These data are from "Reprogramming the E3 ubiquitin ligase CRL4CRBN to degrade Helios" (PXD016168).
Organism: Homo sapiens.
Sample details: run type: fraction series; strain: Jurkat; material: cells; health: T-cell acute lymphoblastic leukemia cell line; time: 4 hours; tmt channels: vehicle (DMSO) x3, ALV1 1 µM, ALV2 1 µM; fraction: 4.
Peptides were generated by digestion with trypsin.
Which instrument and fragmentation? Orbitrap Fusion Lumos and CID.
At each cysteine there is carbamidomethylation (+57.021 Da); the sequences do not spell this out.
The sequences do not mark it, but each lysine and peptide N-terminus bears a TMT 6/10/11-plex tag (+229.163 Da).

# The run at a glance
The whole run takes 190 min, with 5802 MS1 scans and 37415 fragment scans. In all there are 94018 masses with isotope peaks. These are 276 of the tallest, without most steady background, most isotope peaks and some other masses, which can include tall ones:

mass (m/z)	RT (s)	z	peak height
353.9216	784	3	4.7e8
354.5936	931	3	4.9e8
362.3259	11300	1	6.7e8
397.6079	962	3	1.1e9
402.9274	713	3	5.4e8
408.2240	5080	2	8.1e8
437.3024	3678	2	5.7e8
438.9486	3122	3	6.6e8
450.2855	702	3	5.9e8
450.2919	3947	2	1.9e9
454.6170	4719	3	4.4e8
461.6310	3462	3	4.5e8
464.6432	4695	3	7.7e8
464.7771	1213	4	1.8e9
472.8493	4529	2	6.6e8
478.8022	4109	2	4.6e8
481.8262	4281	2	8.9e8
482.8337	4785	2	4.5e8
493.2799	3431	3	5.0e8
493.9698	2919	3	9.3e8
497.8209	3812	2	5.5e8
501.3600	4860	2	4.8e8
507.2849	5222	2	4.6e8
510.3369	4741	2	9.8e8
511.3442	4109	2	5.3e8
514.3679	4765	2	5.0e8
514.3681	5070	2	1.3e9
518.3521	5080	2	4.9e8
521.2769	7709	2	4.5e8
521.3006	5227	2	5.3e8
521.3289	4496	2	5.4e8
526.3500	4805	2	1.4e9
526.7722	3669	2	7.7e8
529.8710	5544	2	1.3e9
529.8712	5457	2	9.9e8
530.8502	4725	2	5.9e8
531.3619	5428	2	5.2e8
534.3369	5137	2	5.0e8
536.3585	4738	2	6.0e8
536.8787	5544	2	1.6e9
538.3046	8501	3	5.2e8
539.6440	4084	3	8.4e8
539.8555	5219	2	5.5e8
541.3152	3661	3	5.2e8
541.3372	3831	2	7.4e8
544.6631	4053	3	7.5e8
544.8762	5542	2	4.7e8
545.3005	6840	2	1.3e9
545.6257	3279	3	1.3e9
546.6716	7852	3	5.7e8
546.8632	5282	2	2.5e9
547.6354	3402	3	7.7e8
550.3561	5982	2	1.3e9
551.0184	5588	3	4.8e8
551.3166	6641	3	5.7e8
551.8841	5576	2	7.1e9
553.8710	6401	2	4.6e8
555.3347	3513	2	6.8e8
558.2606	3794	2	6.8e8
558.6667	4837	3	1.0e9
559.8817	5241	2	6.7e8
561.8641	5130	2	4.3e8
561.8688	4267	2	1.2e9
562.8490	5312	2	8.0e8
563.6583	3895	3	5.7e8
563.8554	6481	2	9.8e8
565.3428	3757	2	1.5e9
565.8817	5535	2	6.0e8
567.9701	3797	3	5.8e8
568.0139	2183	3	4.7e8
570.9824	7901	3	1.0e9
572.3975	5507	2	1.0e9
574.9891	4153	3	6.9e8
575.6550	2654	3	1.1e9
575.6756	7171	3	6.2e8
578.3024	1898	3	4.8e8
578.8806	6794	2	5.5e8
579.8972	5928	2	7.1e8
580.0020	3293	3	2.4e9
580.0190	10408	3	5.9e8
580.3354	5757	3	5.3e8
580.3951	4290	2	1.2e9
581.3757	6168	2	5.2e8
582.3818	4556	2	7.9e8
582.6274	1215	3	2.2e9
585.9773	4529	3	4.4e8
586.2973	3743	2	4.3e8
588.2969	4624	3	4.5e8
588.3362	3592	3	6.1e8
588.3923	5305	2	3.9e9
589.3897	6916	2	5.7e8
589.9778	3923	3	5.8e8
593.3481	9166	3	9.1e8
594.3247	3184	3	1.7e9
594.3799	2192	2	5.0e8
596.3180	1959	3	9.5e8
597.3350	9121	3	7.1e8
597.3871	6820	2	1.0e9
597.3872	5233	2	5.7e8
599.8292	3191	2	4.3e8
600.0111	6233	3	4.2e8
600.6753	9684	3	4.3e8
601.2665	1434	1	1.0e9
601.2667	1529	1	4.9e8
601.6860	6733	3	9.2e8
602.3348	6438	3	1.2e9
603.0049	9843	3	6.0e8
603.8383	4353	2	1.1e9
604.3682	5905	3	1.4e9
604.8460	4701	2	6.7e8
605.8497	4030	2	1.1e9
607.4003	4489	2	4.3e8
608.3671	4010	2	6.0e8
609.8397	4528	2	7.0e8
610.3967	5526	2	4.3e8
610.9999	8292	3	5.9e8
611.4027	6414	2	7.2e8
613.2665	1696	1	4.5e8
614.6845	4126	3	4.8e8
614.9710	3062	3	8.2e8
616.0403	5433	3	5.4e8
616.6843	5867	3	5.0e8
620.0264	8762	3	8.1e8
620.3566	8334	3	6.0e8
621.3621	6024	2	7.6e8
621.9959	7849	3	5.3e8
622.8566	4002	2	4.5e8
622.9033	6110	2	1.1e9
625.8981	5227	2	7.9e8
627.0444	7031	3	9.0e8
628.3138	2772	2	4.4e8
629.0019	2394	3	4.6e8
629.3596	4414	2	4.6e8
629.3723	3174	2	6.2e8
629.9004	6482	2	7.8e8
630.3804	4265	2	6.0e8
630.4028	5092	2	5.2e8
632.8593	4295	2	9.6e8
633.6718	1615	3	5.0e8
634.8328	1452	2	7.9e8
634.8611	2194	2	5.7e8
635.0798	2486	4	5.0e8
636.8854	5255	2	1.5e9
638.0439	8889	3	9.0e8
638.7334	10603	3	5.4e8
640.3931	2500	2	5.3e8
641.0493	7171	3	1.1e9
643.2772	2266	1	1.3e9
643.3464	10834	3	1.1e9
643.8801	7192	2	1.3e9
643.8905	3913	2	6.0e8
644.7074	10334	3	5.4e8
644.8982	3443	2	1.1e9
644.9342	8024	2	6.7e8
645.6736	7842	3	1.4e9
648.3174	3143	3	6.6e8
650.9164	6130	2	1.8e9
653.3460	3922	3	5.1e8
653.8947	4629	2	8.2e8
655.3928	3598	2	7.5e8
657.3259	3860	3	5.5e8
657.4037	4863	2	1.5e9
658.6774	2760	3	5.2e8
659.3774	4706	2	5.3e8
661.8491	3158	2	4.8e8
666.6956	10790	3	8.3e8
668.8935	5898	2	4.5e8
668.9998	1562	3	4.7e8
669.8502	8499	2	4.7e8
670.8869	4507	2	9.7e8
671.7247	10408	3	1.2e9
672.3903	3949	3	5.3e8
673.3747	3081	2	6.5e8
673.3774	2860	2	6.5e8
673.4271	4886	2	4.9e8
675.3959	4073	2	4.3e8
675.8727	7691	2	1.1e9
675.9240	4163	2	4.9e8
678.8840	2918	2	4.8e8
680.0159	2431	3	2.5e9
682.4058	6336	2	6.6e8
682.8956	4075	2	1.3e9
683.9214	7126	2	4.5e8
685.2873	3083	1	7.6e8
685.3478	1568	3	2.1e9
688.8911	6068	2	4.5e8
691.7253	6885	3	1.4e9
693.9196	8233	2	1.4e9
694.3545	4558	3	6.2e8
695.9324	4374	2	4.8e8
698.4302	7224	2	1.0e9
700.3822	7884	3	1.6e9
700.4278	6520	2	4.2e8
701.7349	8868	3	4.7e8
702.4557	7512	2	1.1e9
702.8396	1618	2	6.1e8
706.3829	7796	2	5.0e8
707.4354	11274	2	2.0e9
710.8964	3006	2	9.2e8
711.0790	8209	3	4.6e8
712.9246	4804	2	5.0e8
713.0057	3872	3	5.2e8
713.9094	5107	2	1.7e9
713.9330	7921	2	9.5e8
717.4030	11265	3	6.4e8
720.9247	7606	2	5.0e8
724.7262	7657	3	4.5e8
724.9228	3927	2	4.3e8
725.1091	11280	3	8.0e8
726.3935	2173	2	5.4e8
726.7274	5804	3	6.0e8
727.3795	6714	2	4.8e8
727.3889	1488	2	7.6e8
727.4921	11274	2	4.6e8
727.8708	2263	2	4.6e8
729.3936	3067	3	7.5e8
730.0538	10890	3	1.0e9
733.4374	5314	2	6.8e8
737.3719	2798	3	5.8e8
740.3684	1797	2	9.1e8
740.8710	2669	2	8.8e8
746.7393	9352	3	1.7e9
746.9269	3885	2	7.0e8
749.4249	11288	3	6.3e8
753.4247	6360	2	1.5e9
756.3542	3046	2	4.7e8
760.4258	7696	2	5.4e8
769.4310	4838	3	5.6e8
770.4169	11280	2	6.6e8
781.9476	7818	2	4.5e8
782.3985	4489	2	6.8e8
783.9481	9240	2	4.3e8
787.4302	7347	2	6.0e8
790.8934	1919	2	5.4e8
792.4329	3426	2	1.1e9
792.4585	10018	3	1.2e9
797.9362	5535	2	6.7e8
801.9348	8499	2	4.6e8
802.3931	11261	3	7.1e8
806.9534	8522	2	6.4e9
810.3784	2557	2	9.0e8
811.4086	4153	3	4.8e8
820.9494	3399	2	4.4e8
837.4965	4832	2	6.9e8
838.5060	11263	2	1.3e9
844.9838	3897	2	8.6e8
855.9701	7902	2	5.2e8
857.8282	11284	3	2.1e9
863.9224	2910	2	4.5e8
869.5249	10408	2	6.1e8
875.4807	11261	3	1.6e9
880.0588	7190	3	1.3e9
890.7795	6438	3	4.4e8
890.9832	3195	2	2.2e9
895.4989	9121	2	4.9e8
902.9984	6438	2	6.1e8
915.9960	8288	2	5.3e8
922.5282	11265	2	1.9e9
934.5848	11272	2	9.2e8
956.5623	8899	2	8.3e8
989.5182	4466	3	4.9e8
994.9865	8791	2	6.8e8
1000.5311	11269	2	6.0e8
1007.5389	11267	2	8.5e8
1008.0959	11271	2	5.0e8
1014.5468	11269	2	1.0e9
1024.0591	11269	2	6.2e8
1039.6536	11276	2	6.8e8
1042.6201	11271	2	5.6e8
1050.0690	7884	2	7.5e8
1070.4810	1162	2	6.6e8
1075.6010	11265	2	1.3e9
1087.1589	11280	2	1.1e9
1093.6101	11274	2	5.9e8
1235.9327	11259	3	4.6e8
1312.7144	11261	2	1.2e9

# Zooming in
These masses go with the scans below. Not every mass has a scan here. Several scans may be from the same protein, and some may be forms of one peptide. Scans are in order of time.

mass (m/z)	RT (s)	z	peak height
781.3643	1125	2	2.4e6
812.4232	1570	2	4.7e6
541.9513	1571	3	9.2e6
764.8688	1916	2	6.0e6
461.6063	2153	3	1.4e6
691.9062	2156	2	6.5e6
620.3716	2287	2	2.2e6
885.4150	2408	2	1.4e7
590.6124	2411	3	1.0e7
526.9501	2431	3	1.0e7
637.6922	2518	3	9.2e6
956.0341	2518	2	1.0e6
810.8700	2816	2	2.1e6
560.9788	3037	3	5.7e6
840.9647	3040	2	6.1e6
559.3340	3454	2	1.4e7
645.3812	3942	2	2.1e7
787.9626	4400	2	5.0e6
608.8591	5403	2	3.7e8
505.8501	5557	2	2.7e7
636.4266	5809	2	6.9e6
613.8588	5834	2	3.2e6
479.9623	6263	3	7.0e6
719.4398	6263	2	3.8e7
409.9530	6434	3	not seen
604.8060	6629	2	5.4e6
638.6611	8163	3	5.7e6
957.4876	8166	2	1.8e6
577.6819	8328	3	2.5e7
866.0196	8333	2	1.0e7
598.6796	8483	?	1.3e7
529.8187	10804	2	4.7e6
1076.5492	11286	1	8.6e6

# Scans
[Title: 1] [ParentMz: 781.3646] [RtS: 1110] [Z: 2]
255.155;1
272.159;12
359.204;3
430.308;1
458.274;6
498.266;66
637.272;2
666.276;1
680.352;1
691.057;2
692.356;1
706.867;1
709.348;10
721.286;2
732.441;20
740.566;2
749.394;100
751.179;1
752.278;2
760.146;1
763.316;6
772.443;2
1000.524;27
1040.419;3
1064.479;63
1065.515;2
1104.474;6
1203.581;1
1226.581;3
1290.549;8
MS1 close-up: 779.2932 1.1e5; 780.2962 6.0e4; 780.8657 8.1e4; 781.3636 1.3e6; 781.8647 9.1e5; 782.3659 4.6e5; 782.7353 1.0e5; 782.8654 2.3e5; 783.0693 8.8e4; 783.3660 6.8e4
Peak assignments:
m/z 498.27: y4
m/z 1104.47: y9
m/z 359.20: b1
m/z 458.27: b2
m/z 1064.48: b7
m/z 1290.55: b9
m/z 255.16: y2-NH3
Matches:
1. EVPM[+15.9949]CSDPEPR	highly likely, 90%

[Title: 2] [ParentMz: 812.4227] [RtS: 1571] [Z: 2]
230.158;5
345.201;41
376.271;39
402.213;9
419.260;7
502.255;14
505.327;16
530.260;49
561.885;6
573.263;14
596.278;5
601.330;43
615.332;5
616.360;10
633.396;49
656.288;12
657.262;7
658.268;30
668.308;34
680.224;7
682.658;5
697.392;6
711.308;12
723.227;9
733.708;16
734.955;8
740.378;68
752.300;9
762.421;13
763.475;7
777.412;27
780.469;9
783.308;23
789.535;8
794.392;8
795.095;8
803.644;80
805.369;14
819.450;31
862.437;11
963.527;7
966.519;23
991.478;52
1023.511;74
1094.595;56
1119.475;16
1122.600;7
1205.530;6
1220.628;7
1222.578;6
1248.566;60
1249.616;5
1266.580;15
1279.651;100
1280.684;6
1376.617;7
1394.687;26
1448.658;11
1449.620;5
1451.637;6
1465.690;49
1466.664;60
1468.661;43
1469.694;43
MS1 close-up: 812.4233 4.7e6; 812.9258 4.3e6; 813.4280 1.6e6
Peak assignments:
m/z 376.27: y1
m/z 505.33: y2
m/z 633.40: y3
m/z 762.42: y4
m/z 819.45: y5
m/z 966.52: y6
m/z 1023.51: y7
m/z 1094.60: y8
m/z 1222.58: y9
m/z 1279.65: y10
m/z 345.20: b1
m/z 402.21: b2
m/z 530.26: b3
m/z 601.33: b4
m/z 862.44: b7
m/z 991.48: b8
m/z 1248.57: b10
m/z 616.36: y3-NH3
Matches:
1. DGQAGFGEQEK	almost certain, 99%

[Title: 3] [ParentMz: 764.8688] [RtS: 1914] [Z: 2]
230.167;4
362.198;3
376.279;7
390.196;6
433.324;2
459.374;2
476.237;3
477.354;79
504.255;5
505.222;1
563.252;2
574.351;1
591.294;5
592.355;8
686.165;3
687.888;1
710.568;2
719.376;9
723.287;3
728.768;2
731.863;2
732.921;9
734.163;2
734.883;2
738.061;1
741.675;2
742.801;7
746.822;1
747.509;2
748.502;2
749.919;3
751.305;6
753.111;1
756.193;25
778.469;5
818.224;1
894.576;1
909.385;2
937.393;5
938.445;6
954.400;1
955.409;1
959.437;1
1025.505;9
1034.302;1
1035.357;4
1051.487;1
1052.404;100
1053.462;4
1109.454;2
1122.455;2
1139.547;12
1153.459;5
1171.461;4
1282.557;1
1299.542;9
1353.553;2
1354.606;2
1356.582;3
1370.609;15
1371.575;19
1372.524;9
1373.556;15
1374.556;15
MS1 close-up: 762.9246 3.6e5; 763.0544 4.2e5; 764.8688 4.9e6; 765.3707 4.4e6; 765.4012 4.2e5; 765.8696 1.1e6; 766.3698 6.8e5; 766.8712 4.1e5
Peak assignments:
m/z 376.28: y1
m/z 592.36: y3
m/z 938.45: y5
m/z 1025.51: y6
m/z 1139.55: y7
m/z 390.20: b1
m/z 504.26: b2
m/z 591.29: b3
m/z 751.31: b4
m/z 937.39: b5
m/z 1052.40: b6
m/z 1153.46: b7
m/z 574.35: y3-H2O
m/z 1035.36: b6-NH3
m/z 362.20: a1
m/z 476.24: a2
Matches:
1. CNSCWDTK	almost certain, 99%

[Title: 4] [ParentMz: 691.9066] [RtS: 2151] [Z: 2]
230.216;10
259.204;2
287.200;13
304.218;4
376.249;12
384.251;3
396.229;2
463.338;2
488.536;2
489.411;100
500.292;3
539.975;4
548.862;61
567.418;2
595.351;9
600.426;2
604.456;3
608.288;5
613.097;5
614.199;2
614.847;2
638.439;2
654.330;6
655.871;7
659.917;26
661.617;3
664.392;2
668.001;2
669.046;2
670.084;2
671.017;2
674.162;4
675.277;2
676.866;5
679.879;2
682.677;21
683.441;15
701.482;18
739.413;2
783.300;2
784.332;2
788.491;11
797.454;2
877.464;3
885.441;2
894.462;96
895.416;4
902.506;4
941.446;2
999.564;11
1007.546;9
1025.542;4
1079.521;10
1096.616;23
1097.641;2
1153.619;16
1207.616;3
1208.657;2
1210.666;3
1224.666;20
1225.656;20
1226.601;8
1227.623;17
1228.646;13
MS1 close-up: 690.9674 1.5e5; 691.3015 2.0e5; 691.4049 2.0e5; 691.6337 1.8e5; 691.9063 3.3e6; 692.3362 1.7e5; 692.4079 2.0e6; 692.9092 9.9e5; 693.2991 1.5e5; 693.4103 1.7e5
Peak assignments:
m/z 788.49: y5
m/z 902.51: y6
m/z 999.56: y7
m/z 500.29: y7++
m/z 1096.62: y8
m/z 287.20: b1
m/z 384.25: b2
m/z 595.35: b4
m/z 894.46: b7
m/z 1007.55: b8
m/z 683.44: y4-H2O
m/z 664.39: b5-H2O
m/z 877.46: b7-NH3
m/z 259.20: a1
Matches:
1. GPPNSPDLK	almost certain, 99%

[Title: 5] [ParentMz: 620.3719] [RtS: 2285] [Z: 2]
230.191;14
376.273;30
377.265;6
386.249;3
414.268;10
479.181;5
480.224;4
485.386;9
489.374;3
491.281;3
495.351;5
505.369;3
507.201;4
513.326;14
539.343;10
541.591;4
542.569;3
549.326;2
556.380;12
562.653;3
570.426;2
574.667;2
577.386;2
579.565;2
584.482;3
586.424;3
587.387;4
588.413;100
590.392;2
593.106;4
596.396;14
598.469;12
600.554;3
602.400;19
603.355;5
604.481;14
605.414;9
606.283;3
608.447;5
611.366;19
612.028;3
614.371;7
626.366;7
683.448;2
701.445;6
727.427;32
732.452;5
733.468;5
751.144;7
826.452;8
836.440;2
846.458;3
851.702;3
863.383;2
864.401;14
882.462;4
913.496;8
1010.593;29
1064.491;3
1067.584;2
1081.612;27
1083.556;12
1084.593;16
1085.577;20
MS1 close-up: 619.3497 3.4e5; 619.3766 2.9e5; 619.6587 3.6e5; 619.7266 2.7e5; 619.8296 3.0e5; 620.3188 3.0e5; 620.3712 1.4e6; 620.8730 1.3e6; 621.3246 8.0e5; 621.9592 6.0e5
Peak assignments:
m/z 376.27: y1
m/z 539.34: y2
m/z 626.37: y3
m/z 727.43: y4
m/z 913.50: y6
m/z 414.27: b2
m/z 513.33: b3
m/z 614.37: b4
m/z 846.46: b6-H2O
m/z 386.25: a2
m/z 611.37: prec-H2O++
Matches:
1. PSVTSYK	almost certain, 99%

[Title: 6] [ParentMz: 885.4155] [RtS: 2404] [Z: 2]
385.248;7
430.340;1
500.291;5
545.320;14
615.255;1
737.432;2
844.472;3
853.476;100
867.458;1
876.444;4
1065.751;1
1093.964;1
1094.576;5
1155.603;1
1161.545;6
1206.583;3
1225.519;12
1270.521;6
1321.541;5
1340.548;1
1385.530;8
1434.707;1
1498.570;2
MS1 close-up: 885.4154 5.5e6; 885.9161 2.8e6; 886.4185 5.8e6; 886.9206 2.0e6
Peak assignments:
m/z 385.25: y3
m/z 500.29: y4
m/z 1225.52: y10
m/z 1340.55: y11
m/z 545.32: b3
m/z 1270.52: b9
m/z 1385.53: b10
m/z 876.44: prec-H2O++
Matches:
1. TVDGYM[+15.9949]NEDDLPR	highly likely, 90%

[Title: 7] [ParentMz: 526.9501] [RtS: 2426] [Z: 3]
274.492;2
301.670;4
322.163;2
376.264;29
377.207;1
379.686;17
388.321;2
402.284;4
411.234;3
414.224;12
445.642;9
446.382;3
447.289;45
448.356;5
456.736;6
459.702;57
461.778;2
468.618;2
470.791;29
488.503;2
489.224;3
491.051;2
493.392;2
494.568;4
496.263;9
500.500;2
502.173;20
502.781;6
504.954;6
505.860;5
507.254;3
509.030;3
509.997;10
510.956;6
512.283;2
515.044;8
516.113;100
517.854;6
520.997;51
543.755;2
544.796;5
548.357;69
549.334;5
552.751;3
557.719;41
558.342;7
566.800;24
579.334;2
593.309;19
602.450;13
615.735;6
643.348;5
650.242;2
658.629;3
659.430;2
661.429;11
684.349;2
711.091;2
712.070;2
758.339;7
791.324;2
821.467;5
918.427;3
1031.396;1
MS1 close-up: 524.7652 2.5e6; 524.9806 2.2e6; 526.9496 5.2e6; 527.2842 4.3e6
Peak assignments:
m/z 376.26: y1
m/z 447.29: y2
m/z 548.36: y3
m/z 661.43: y4
m/z 821.47: y5
m/z 411.23: y5++
m/z 496.26: b2
m/z 643.35: b3
m/z 322.16: b3++
m/z 758.34: b4
m/z 379.69: b4++
m/z 918.43: b5
m/z 459.70: b5++
m/z 507.25: b6-H2O++
Matches:
1. EHFDCLTAK	almost certain, 99%

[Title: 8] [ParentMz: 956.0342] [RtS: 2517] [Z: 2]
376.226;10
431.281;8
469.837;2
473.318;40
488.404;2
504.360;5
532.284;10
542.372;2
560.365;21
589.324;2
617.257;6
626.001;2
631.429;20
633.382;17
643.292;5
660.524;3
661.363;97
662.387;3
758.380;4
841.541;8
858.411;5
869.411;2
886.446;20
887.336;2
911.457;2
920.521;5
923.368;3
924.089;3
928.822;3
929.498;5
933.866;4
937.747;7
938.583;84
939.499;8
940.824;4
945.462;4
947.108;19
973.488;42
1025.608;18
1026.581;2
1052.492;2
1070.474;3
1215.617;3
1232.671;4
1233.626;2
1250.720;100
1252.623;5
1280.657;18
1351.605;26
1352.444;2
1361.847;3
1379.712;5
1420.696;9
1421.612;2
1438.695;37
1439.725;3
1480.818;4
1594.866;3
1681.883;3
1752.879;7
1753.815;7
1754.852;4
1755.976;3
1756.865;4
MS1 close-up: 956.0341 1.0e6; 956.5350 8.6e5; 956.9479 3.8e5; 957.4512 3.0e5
Peak assignments:
m/z 473.32: y2
m/z 560.37: y3
m/z 841.54: y6
m/z 938.58: y7
m/z 1025.61: y8
m/z 1250.72: y10
m/z 1379.71: y11
m/z 1480.82: y12
m/z 1594.87: y13
m/z 532.28: b3
m/z 758.38: b5
m/z 886.45: b6
m/z 973.49: b7
m/z 1280.66: b10
m/z 1438.70: b12
m/z 1232.67: y10-H2O
m/z 869.41: b6-NH3
m/z 1052.49: b8-H2O
m/z 1420.70: b12-H2O
Matches:
1. SNTEPQSPPIASPK	almost certain, 99%

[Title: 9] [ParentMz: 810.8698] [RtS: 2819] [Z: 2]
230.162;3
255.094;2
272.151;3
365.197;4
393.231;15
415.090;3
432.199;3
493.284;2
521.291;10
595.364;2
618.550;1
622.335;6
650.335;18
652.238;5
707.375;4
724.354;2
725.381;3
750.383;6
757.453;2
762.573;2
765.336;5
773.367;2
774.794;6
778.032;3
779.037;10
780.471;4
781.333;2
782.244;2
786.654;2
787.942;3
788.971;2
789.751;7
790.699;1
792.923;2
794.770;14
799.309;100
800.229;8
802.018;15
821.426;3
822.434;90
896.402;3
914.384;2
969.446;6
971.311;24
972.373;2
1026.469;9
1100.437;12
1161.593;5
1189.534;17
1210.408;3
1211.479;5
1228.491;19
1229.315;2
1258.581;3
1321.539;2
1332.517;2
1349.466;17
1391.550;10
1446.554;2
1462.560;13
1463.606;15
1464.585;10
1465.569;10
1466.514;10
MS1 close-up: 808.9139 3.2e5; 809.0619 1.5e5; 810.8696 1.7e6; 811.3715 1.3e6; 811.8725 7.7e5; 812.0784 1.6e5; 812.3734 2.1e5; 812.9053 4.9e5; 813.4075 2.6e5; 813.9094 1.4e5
Peak assignments:
m/z 432.20: y3
m/z 914.38: y7
m/z 1100.44: y9
m/z 1228.49: y10
m/z 393.23: b1
m/z 521.29: b2
m/z 650.34: b3
m/z 969.45: b6
m/z 1026.47: b7
m/z 1189.53: b8
m/z 1211.48: y10-NH3
m/z 1332.52: b9-NH3
m/z 493.28: a2
m/z 622.34: a3
Matches:
1. YQQ[+0.9840]GDFGYCPR	almost certain, 99%

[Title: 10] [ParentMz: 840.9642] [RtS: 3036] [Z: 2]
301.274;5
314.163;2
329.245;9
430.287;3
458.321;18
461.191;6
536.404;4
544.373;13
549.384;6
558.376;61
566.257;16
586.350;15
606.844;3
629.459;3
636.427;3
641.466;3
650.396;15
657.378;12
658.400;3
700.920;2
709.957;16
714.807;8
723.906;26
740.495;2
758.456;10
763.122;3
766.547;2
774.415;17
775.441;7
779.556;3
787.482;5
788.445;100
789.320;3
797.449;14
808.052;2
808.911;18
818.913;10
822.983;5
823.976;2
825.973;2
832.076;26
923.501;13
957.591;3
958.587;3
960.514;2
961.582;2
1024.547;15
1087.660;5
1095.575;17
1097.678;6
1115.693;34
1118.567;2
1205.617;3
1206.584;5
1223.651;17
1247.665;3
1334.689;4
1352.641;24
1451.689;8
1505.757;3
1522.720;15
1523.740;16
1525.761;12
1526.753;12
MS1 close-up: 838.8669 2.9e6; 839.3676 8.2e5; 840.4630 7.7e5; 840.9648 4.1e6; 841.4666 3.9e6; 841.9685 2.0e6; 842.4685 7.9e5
Peak assignments:
m/z 566.26: y5
m/z 923.50: y6
m/z 1024.55: y7
m/z 1095.58: y8
m/z 1223.65: y9
m/z 1352.64: y10
m/z 329.25: b1
m/z 586.35: b3
m/z 657.38: b4
m/z 1115.69: b6
m/z 650.40: b8++
m/z 723.91: b9++
m/z 788.45: b10++
m/z 1205.62: y9-H2O
m/z 1206.58: y9-NH3
m/z 1334.69: y10-H2O
m/z 1097.68: b6-H2O
m/z 430.29: a2
Matches:
1. VEQATKPSFES	almost certain, 99%

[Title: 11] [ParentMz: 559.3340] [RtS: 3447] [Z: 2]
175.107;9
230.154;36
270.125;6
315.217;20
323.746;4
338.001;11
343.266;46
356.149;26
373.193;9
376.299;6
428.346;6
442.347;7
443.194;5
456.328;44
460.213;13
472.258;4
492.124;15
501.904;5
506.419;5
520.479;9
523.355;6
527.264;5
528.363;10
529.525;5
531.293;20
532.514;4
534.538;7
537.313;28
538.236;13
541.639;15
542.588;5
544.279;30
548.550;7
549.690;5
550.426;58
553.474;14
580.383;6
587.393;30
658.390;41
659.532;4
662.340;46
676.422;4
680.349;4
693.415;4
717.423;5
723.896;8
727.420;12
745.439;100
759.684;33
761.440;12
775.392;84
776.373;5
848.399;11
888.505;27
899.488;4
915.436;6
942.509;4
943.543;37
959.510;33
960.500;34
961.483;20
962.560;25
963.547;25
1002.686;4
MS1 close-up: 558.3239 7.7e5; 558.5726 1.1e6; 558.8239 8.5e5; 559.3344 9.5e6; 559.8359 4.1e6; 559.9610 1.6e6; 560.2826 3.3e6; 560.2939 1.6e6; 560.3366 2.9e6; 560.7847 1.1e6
Peak assignments:
m/z 531.29: y5
m/z 662.34: y6
m/z 775.39: y7
m/z 343.27: b1
m/z 456.33: b2
m/z 587.39: b3
m/z 658.39: b4
m/z 745.44: b5
m/z 943.54: b7
m/z 727.42: b5-H2O
m/z 428.35: a2
Matches:
1. LLMASPTR	almost certain, 99%

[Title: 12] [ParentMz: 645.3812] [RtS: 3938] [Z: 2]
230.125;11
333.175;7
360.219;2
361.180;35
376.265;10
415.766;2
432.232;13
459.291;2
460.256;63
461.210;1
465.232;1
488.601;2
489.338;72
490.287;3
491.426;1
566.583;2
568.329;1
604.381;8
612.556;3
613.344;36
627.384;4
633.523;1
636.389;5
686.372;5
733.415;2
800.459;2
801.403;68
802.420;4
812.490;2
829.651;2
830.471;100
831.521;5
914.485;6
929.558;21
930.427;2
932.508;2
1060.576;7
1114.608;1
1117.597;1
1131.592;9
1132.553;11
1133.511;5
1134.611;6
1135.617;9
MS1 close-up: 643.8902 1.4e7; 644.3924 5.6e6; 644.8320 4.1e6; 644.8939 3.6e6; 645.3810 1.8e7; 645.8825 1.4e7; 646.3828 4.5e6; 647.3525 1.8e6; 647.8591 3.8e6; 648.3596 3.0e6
Peak assignments:
m/z 376.27: y1
m/z 489.34: y2
m/z 604.38: y3
m/z 733.42: y4
m/z 830.47: y5
m/z 929.56: y6
m/z 686.37: b4
m/z 801.40: b5
m/z 914.49: b6
m/z 812.49: y5-H2O
m/z 636.39: prec-H2O++
m/z 802.42: b5 13C
Matches:
1. MVPEDIK	highly likely, 90%

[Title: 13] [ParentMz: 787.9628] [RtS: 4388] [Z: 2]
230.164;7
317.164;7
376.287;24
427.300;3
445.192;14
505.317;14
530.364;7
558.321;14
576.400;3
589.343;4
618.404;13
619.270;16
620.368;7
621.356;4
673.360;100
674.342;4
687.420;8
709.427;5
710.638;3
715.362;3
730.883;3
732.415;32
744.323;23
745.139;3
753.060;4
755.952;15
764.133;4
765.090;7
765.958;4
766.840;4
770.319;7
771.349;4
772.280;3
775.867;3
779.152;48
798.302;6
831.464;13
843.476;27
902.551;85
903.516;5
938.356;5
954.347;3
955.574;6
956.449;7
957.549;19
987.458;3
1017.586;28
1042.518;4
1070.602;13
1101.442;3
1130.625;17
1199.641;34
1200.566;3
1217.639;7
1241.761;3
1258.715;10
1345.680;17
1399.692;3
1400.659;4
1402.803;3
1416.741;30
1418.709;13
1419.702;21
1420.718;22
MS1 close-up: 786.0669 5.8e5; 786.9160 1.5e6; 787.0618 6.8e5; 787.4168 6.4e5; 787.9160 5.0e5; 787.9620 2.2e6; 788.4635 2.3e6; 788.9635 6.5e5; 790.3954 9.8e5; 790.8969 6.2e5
Peak assignments:
m/z 505.32: y2
m/z 618.40: y3
m/z 902.55: y6
m/z 1017.59: y7
m/z 1258.72: y9
m/z 673.36: b4
m/z 843.48: b6
m/z 1070.60: b8
m/z 1199.64: b9
m/z 621.36: y9-NH3++
Matches:
1. SQLDAVNLEK	almost certain, 99%

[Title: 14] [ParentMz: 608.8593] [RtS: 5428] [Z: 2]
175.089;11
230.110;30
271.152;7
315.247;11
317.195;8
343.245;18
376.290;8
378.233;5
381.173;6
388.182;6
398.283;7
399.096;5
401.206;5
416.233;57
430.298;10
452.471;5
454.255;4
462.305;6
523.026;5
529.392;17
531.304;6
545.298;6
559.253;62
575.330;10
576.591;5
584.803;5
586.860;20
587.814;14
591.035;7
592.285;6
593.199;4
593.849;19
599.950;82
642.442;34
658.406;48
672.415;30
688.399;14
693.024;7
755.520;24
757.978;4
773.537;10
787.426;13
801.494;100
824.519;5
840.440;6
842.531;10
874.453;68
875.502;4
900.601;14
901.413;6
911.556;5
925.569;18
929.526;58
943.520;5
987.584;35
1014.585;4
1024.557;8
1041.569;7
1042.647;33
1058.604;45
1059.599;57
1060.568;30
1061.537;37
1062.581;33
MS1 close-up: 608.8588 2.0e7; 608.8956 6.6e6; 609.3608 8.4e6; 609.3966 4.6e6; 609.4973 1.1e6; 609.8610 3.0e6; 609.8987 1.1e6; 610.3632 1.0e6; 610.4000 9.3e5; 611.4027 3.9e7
Peak assignments:
m/z 545.30: y4
m/z 658.41: y5
m/z 787.43: y6
m/z 874.45: y7
m/z 343.25: b1
m/z 430.30: b2
m/z 672.42: b4
m/z 929.53: b6
m/z 1024.56: b7-H2O
m/z 315.25: a1
Matches:
1. LSELEQLR	almost certain, 99%

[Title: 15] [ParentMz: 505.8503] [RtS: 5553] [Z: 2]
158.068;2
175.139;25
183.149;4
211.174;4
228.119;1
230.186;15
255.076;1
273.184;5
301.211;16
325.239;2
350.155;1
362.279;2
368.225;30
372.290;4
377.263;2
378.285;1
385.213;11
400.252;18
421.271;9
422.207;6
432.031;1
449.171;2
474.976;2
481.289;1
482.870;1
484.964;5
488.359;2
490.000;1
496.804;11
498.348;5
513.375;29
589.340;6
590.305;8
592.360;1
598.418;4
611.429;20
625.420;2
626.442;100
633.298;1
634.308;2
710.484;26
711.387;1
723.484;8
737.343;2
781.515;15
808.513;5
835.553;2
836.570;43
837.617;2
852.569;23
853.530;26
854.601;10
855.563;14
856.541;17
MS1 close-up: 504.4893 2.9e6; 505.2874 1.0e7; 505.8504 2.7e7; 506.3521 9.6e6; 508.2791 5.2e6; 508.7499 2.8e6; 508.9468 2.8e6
Peak assignments:
m/z 498.35: y4
m/z 611.43: y5
m/z 710.48: y6
m/z 301.21: b1
m/z 513.38: b3
m/z 626.44: b4
m/z 723.48: b5
m/z 836.57: b6
m/z 368.23: y3-NH3
m/z 372.29: a2
Matches:
1. AVLIPIR	almost certain, 99%

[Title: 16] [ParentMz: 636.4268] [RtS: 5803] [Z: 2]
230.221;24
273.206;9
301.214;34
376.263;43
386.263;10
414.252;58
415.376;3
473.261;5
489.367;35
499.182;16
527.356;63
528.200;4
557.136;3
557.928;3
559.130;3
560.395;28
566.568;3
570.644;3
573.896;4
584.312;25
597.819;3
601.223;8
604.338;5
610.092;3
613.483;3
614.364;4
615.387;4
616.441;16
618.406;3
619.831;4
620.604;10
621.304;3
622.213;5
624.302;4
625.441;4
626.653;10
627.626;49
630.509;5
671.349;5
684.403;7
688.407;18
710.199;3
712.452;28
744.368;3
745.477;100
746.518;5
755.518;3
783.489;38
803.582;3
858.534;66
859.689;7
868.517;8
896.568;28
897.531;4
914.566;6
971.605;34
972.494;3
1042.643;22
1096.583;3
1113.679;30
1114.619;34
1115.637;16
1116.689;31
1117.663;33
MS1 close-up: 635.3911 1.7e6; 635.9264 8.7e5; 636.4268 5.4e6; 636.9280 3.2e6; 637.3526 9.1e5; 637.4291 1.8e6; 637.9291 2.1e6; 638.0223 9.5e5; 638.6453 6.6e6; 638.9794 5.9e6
Peak assignments:
m/z 376.26: y1
m/z 489.37: y2
m/z 560.40: y3
m/z 745.48: y5
m/z 858.53: y6
m/z 301.21: b1
m/z 527.36: b3
m/z 712.45: b5
m/z 783.49: b6
m/z 896.57: b7
m/z 273.21: a1
Matches:
1. ALLGQALK	almost certain, 99%

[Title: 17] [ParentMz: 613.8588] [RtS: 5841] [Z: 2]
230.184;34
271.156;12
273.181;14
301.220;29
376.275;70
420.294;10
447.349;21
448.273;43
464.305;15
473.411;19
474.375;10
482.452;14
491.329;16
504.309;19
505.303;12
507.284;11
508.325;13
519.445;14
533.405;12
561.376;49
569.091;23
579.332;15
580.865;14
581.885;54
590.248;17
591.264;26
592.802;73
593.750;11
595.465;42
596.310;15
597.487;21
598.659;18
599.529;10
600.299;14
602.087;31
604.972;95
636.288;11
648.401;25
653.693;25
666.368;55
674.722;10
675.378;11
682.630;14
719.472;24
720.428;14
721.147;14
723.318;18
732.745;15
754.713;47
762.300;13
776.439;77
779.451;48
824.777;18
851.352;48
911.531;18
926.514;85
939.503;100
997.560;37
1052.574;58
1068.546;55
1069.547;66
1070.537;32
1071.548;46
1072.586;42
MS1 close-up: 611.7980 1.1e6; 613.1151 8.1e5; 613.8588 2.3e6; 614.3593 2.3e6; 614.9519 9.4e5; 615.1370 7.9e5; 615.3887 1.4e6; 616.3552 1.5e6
Peak assignments:
m/z 579.33: y5
m/z 666.37: y6
m/z 779.45: y7
m/z 926.51: y8
m/z 301.22: b1
m/z 448.27: b2
m/z 561.38: b3
m/z 648.40: b4
m/z 776.44: b6
m/z 939.50: b7
m/z 1052.57: b8
m/z 420.29: a2
m/z 911.53: a7
Matches:
1. AFISAGYLR	almost certain, 99%

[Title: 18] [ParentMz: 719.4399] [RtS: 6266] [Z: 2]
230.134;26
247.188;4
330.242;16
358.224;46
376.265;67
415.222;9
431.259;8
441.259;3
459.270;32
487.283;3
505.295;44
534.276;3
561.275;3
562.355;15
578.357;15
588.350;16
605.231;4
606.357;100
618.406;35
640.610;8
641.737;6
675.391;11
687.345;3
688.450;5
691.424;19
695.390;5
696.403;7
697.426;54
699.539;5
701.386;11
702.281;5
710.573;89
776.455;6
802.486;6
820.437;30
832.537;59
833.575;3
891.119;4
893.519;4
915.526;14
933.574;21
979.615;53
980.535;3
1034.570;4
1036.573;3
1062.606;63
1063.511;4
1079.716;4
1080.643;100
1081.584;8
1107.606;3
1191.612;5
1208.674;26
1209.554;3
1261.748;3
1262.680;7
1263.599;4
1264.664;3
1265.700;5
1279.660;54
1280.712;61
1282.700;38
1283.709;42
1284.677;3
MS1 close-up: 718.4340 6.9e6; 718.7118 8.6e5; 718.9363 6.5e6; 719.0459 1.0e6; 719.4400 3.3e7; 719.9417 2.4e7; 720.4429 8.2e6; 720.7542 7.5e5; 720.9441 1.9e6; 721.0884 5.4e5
Peak assignments:
m/z 376.27: y1
m/z 618.41: y3
m/z 832.54: y5
m/z 979.62: y6
m/z 1080.64: y7
m/z 358.22: b1
m/z 459.27: b2
m/z 606.36: b3
m/z 933.57: b6
m/z 1062.61: b7
m/z 441.26: b2-H2O
m/z 588.35: b3-H2O
m/z 802.49: b5-H2O
m/z 915.53: b6-H2O
m/z 330.24: a1
m/z 578.36: a3
Matches:
1. QTFITLEK	almost certain, 99%

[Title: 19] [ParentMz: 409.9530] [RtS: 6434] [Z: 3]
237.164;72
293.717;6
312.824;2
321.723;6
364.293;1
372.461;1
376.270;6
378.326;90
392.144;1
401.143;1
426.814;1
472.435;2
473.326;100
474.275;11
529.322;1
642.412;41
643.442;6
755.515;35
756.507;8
Peak assignments:
m/z 376.27: y1
m/z 473.33: y2
m/z 237.16: y2++
m/z 293.72: y3++
m/z 642.41: b4
m/z 755.52: b5
m/z 756.51: b5 13C
Matches:
1. VISLLPK	about even, 60%
2. VVTIIPK	less likely, 5%
More than one peptide fits the precursor and some of the fragments.

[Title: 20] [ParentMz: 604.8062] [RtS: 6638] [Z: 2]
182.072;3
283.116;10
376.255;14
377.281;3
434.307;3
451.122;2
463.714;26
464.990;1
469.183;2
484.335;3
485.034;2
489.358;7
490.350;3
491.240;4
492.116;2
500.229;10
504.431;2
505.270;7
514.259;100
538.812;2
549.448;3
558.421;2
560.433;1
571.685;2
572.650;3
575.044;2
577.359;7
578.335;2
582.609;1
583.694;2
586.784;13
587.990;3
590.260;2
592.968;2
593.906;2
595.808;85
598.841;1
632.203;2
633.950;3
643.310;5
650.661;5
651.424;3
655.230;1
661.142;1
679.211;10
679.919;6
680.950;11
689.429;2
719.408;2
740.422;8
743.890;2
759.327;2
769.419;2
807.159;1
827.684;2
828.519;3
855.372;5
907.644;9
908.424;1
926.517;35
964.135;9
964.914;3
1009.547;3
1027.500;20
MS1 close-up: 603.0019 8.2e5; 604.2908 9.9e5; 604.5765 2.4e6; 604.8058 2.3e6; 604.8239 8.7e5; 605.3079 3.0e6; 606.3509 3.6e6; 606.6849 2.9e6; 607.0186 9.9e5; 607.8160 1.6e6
Peak assignments:
m/z 469.18: y4
m/z 577.36: b3
m/z 740.42: b4
m/z 926.52: b6
m/z 1027.50: b7
m/z 1009.55: b7-H2O
m/z 595.81: prec-H2O++
Matches:
1. YALYDATY	almost certain, 99%

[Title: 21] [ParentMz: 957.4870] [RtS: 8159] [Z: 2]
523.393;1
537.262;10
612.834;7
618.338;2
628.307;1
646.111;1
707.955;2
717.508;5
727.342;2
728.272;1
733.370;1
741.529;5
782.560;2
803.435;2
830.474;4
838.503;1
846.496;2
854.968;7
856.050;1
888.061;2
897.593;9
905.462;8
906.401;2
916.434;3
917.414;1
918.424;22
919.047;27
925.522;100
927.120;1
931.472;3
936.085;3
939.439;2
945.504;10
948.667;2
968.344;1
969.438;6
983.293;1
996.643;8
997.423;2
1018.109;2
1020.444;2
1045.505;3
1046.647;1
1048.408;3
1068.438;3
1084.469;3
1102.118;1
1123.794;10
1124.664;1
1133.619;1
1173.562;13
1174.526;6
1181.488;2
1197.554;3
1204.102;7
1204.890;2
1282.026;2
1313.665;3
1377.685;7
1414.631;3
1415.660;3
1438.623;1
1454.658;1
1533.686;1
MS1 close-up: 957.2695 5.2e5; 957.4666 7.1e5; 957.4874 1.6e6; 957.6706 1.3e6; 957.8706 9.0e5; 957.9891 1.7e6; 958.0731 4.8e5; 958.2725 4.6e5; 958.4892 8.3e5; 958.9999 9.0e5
Peak assignments:
m/z 537.26: y4
m/z 969.44: y8
m/z 1084.47: y9
m/z 1197.55: y10
m/z 1454.66: y13
m/z 618.34: b4
m/z 830.47: b6
m/z 945.50: b7
m/z 1377.69: b11
m/z 1020.44: y9-CH4SO
m/z 1313.67: b11-CH4SO
Matches:
1. MVSAVLN[+0.9840]GM[+15.9949]LDQSFR	highly likely, 85%

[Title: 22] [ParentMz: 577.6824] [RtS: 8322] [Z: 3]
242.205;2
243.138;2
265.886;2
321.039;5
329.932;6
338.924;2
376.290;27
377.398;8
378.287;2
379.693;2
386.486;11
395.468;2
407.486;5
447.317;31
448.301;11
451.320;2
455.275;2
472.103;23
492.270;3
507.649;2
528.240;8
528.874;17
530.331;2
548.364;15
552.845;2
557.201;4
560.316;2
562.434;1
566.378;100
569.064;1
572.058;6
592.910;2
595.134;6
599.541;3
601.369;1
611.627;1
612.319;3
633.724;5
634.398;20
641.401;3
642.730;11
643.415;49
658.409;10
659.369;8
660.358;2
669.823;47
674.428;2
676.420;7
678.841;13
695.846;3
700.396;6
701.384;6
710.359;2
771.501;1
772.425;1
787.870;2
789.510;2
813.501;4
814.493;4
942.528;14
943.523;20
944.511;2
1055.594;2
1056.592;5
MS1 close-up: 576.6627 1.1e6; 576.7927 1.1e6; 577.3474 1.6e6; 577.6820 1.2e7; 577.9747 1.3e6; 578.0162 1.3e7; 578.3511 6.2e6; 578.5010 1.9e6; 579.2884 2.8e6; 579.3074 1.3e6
Peak assignments:
m/z 376.29: y1
m/z 447.32: y2
m/z 548.36: y3
m/z 676.42: y4
m/z 789.51: y5
m/z 700.40: b4
m/z 813.50: b5
m/z 942.53: b6
m/z 1055.59: b7
m/z 658.41: y4-H2O
m/z 771.50: y5-H2O
m/z 814.49: b5 13C
Matches:
1. EELVLELQTAK	almost certain, 99%

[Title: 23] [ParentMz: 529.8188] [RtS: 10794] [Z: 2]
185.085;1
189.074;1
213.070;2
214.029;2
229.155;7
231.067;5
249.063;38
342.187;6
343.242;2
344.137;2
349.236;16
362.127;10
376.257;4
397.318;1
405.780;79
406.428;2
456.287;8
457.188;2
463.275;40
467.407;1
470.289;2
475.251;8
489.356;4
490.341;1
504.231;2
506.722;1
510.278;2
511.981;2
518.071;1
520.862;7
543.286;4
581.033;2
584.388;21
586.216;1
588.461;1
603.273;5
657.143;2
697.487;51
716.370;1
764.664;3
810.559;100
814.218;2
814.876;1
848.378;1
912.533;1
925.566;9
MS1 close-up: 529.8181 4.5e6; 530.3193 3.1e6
Peak assignments:
m/z 249.06: y2
m/z 475.25: y4
m/z 603.27: y5
m/z 716.37: y6
m/z 343.24: b1
m/z 584.39: b3
m/z 697.49: b4
m/z 810.56: b5
m/z 925.57: b6
m/z 231.07: y2-H2O
m/z 344.14: y3-H2O
Matches:
1. IIQLLDD	highly likely, 95%

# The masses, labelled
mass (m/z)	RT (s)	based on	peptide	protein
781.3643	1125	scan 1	EVPM[+15.9949]CSDPEPR	FAM120B
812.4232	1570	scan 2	DGQAGFGEQEK	UNC13B
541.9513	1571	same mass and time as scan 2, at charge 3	DGQAGFGEQEK	UNC13B
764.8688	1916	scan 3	CNSCWDTK	RNF213
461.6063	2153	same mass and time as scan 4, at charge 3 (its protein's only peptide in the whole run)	GPPNSPDLK	ARHGEF18 (rests on one peptide)
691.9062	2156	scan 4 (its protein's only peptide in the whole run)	GPPNSPDLK	ARHGEF18 (rests on one peptide)
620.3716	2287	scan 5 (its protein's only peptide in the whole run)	PSVTSYK	ANAPC7 (rests on one peptide)
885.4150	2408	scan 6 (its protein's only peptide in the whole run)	TVDGYM[+15.9949]NEDDLPR	CDCA7 (rests on one peptide)
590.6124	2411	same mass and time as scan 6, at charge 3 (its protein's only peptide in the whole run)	TVDGYM[+15.9949]NEDDLPR	CDCA7 (rests on one peptide)
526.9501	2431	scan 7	EHFDCLTAK	VPS13B
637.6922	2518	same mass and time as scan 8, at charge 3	SNTEPQSPPIASPK	TMF1
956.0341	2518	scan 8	SNTEPQSPPIASPK	TMF1
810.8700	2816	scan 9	YQQ[+0.9840]GDFGYCPR	CSNK2B
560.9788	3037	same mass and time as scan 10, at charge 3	VEQATKPSFES	RBMX
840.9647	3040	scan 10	VEQATKPSFES	RBMX
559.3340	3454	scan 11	LLMASPTR	IPO4
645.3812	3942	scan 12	MVPEDIK	-
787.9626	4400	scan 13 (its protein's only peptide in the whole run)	SQLDAVNLEK	SIK2 (rests on one peptide)
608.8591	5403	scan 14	LSELEQLR	RUNX1
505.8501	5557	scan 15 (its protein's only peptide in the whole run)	AVLIPIR	FAM98C (rests on one peptide)
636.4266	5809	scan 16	ALLGQALK	SMU1
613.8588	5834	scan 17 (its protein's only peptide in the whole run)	AFISAGYLR	ZNF101 (rests on one peptide)
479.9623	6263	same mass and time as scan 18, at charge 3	QTFITLEK	RIF1
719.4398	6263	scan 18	QTFITLEK	RIF1
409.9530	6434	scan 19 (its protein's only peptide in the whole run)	VISLLPK (uncertain)	PEBP4, if the peptide is right (rests on one peptide)
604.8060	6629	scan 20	YALYDATY	CFL1 (or a close relative)
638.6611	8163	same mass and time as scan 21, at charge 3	MVSAVLN[+0.9840]GM[+15.9949]LDQSFR	PRKDC
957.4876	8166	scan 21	MVSAVLN[+0.9840]GM[+15.9949]LDQSFR	PRKDC
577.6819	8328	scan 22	EELVLELQTAK	KIF4A
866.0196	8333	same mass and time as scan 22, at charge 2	EELVLELQTAK	KIF4A
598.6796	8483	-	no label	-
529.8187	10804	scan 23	IIQLLDD	RPLP0 (or a close relative)
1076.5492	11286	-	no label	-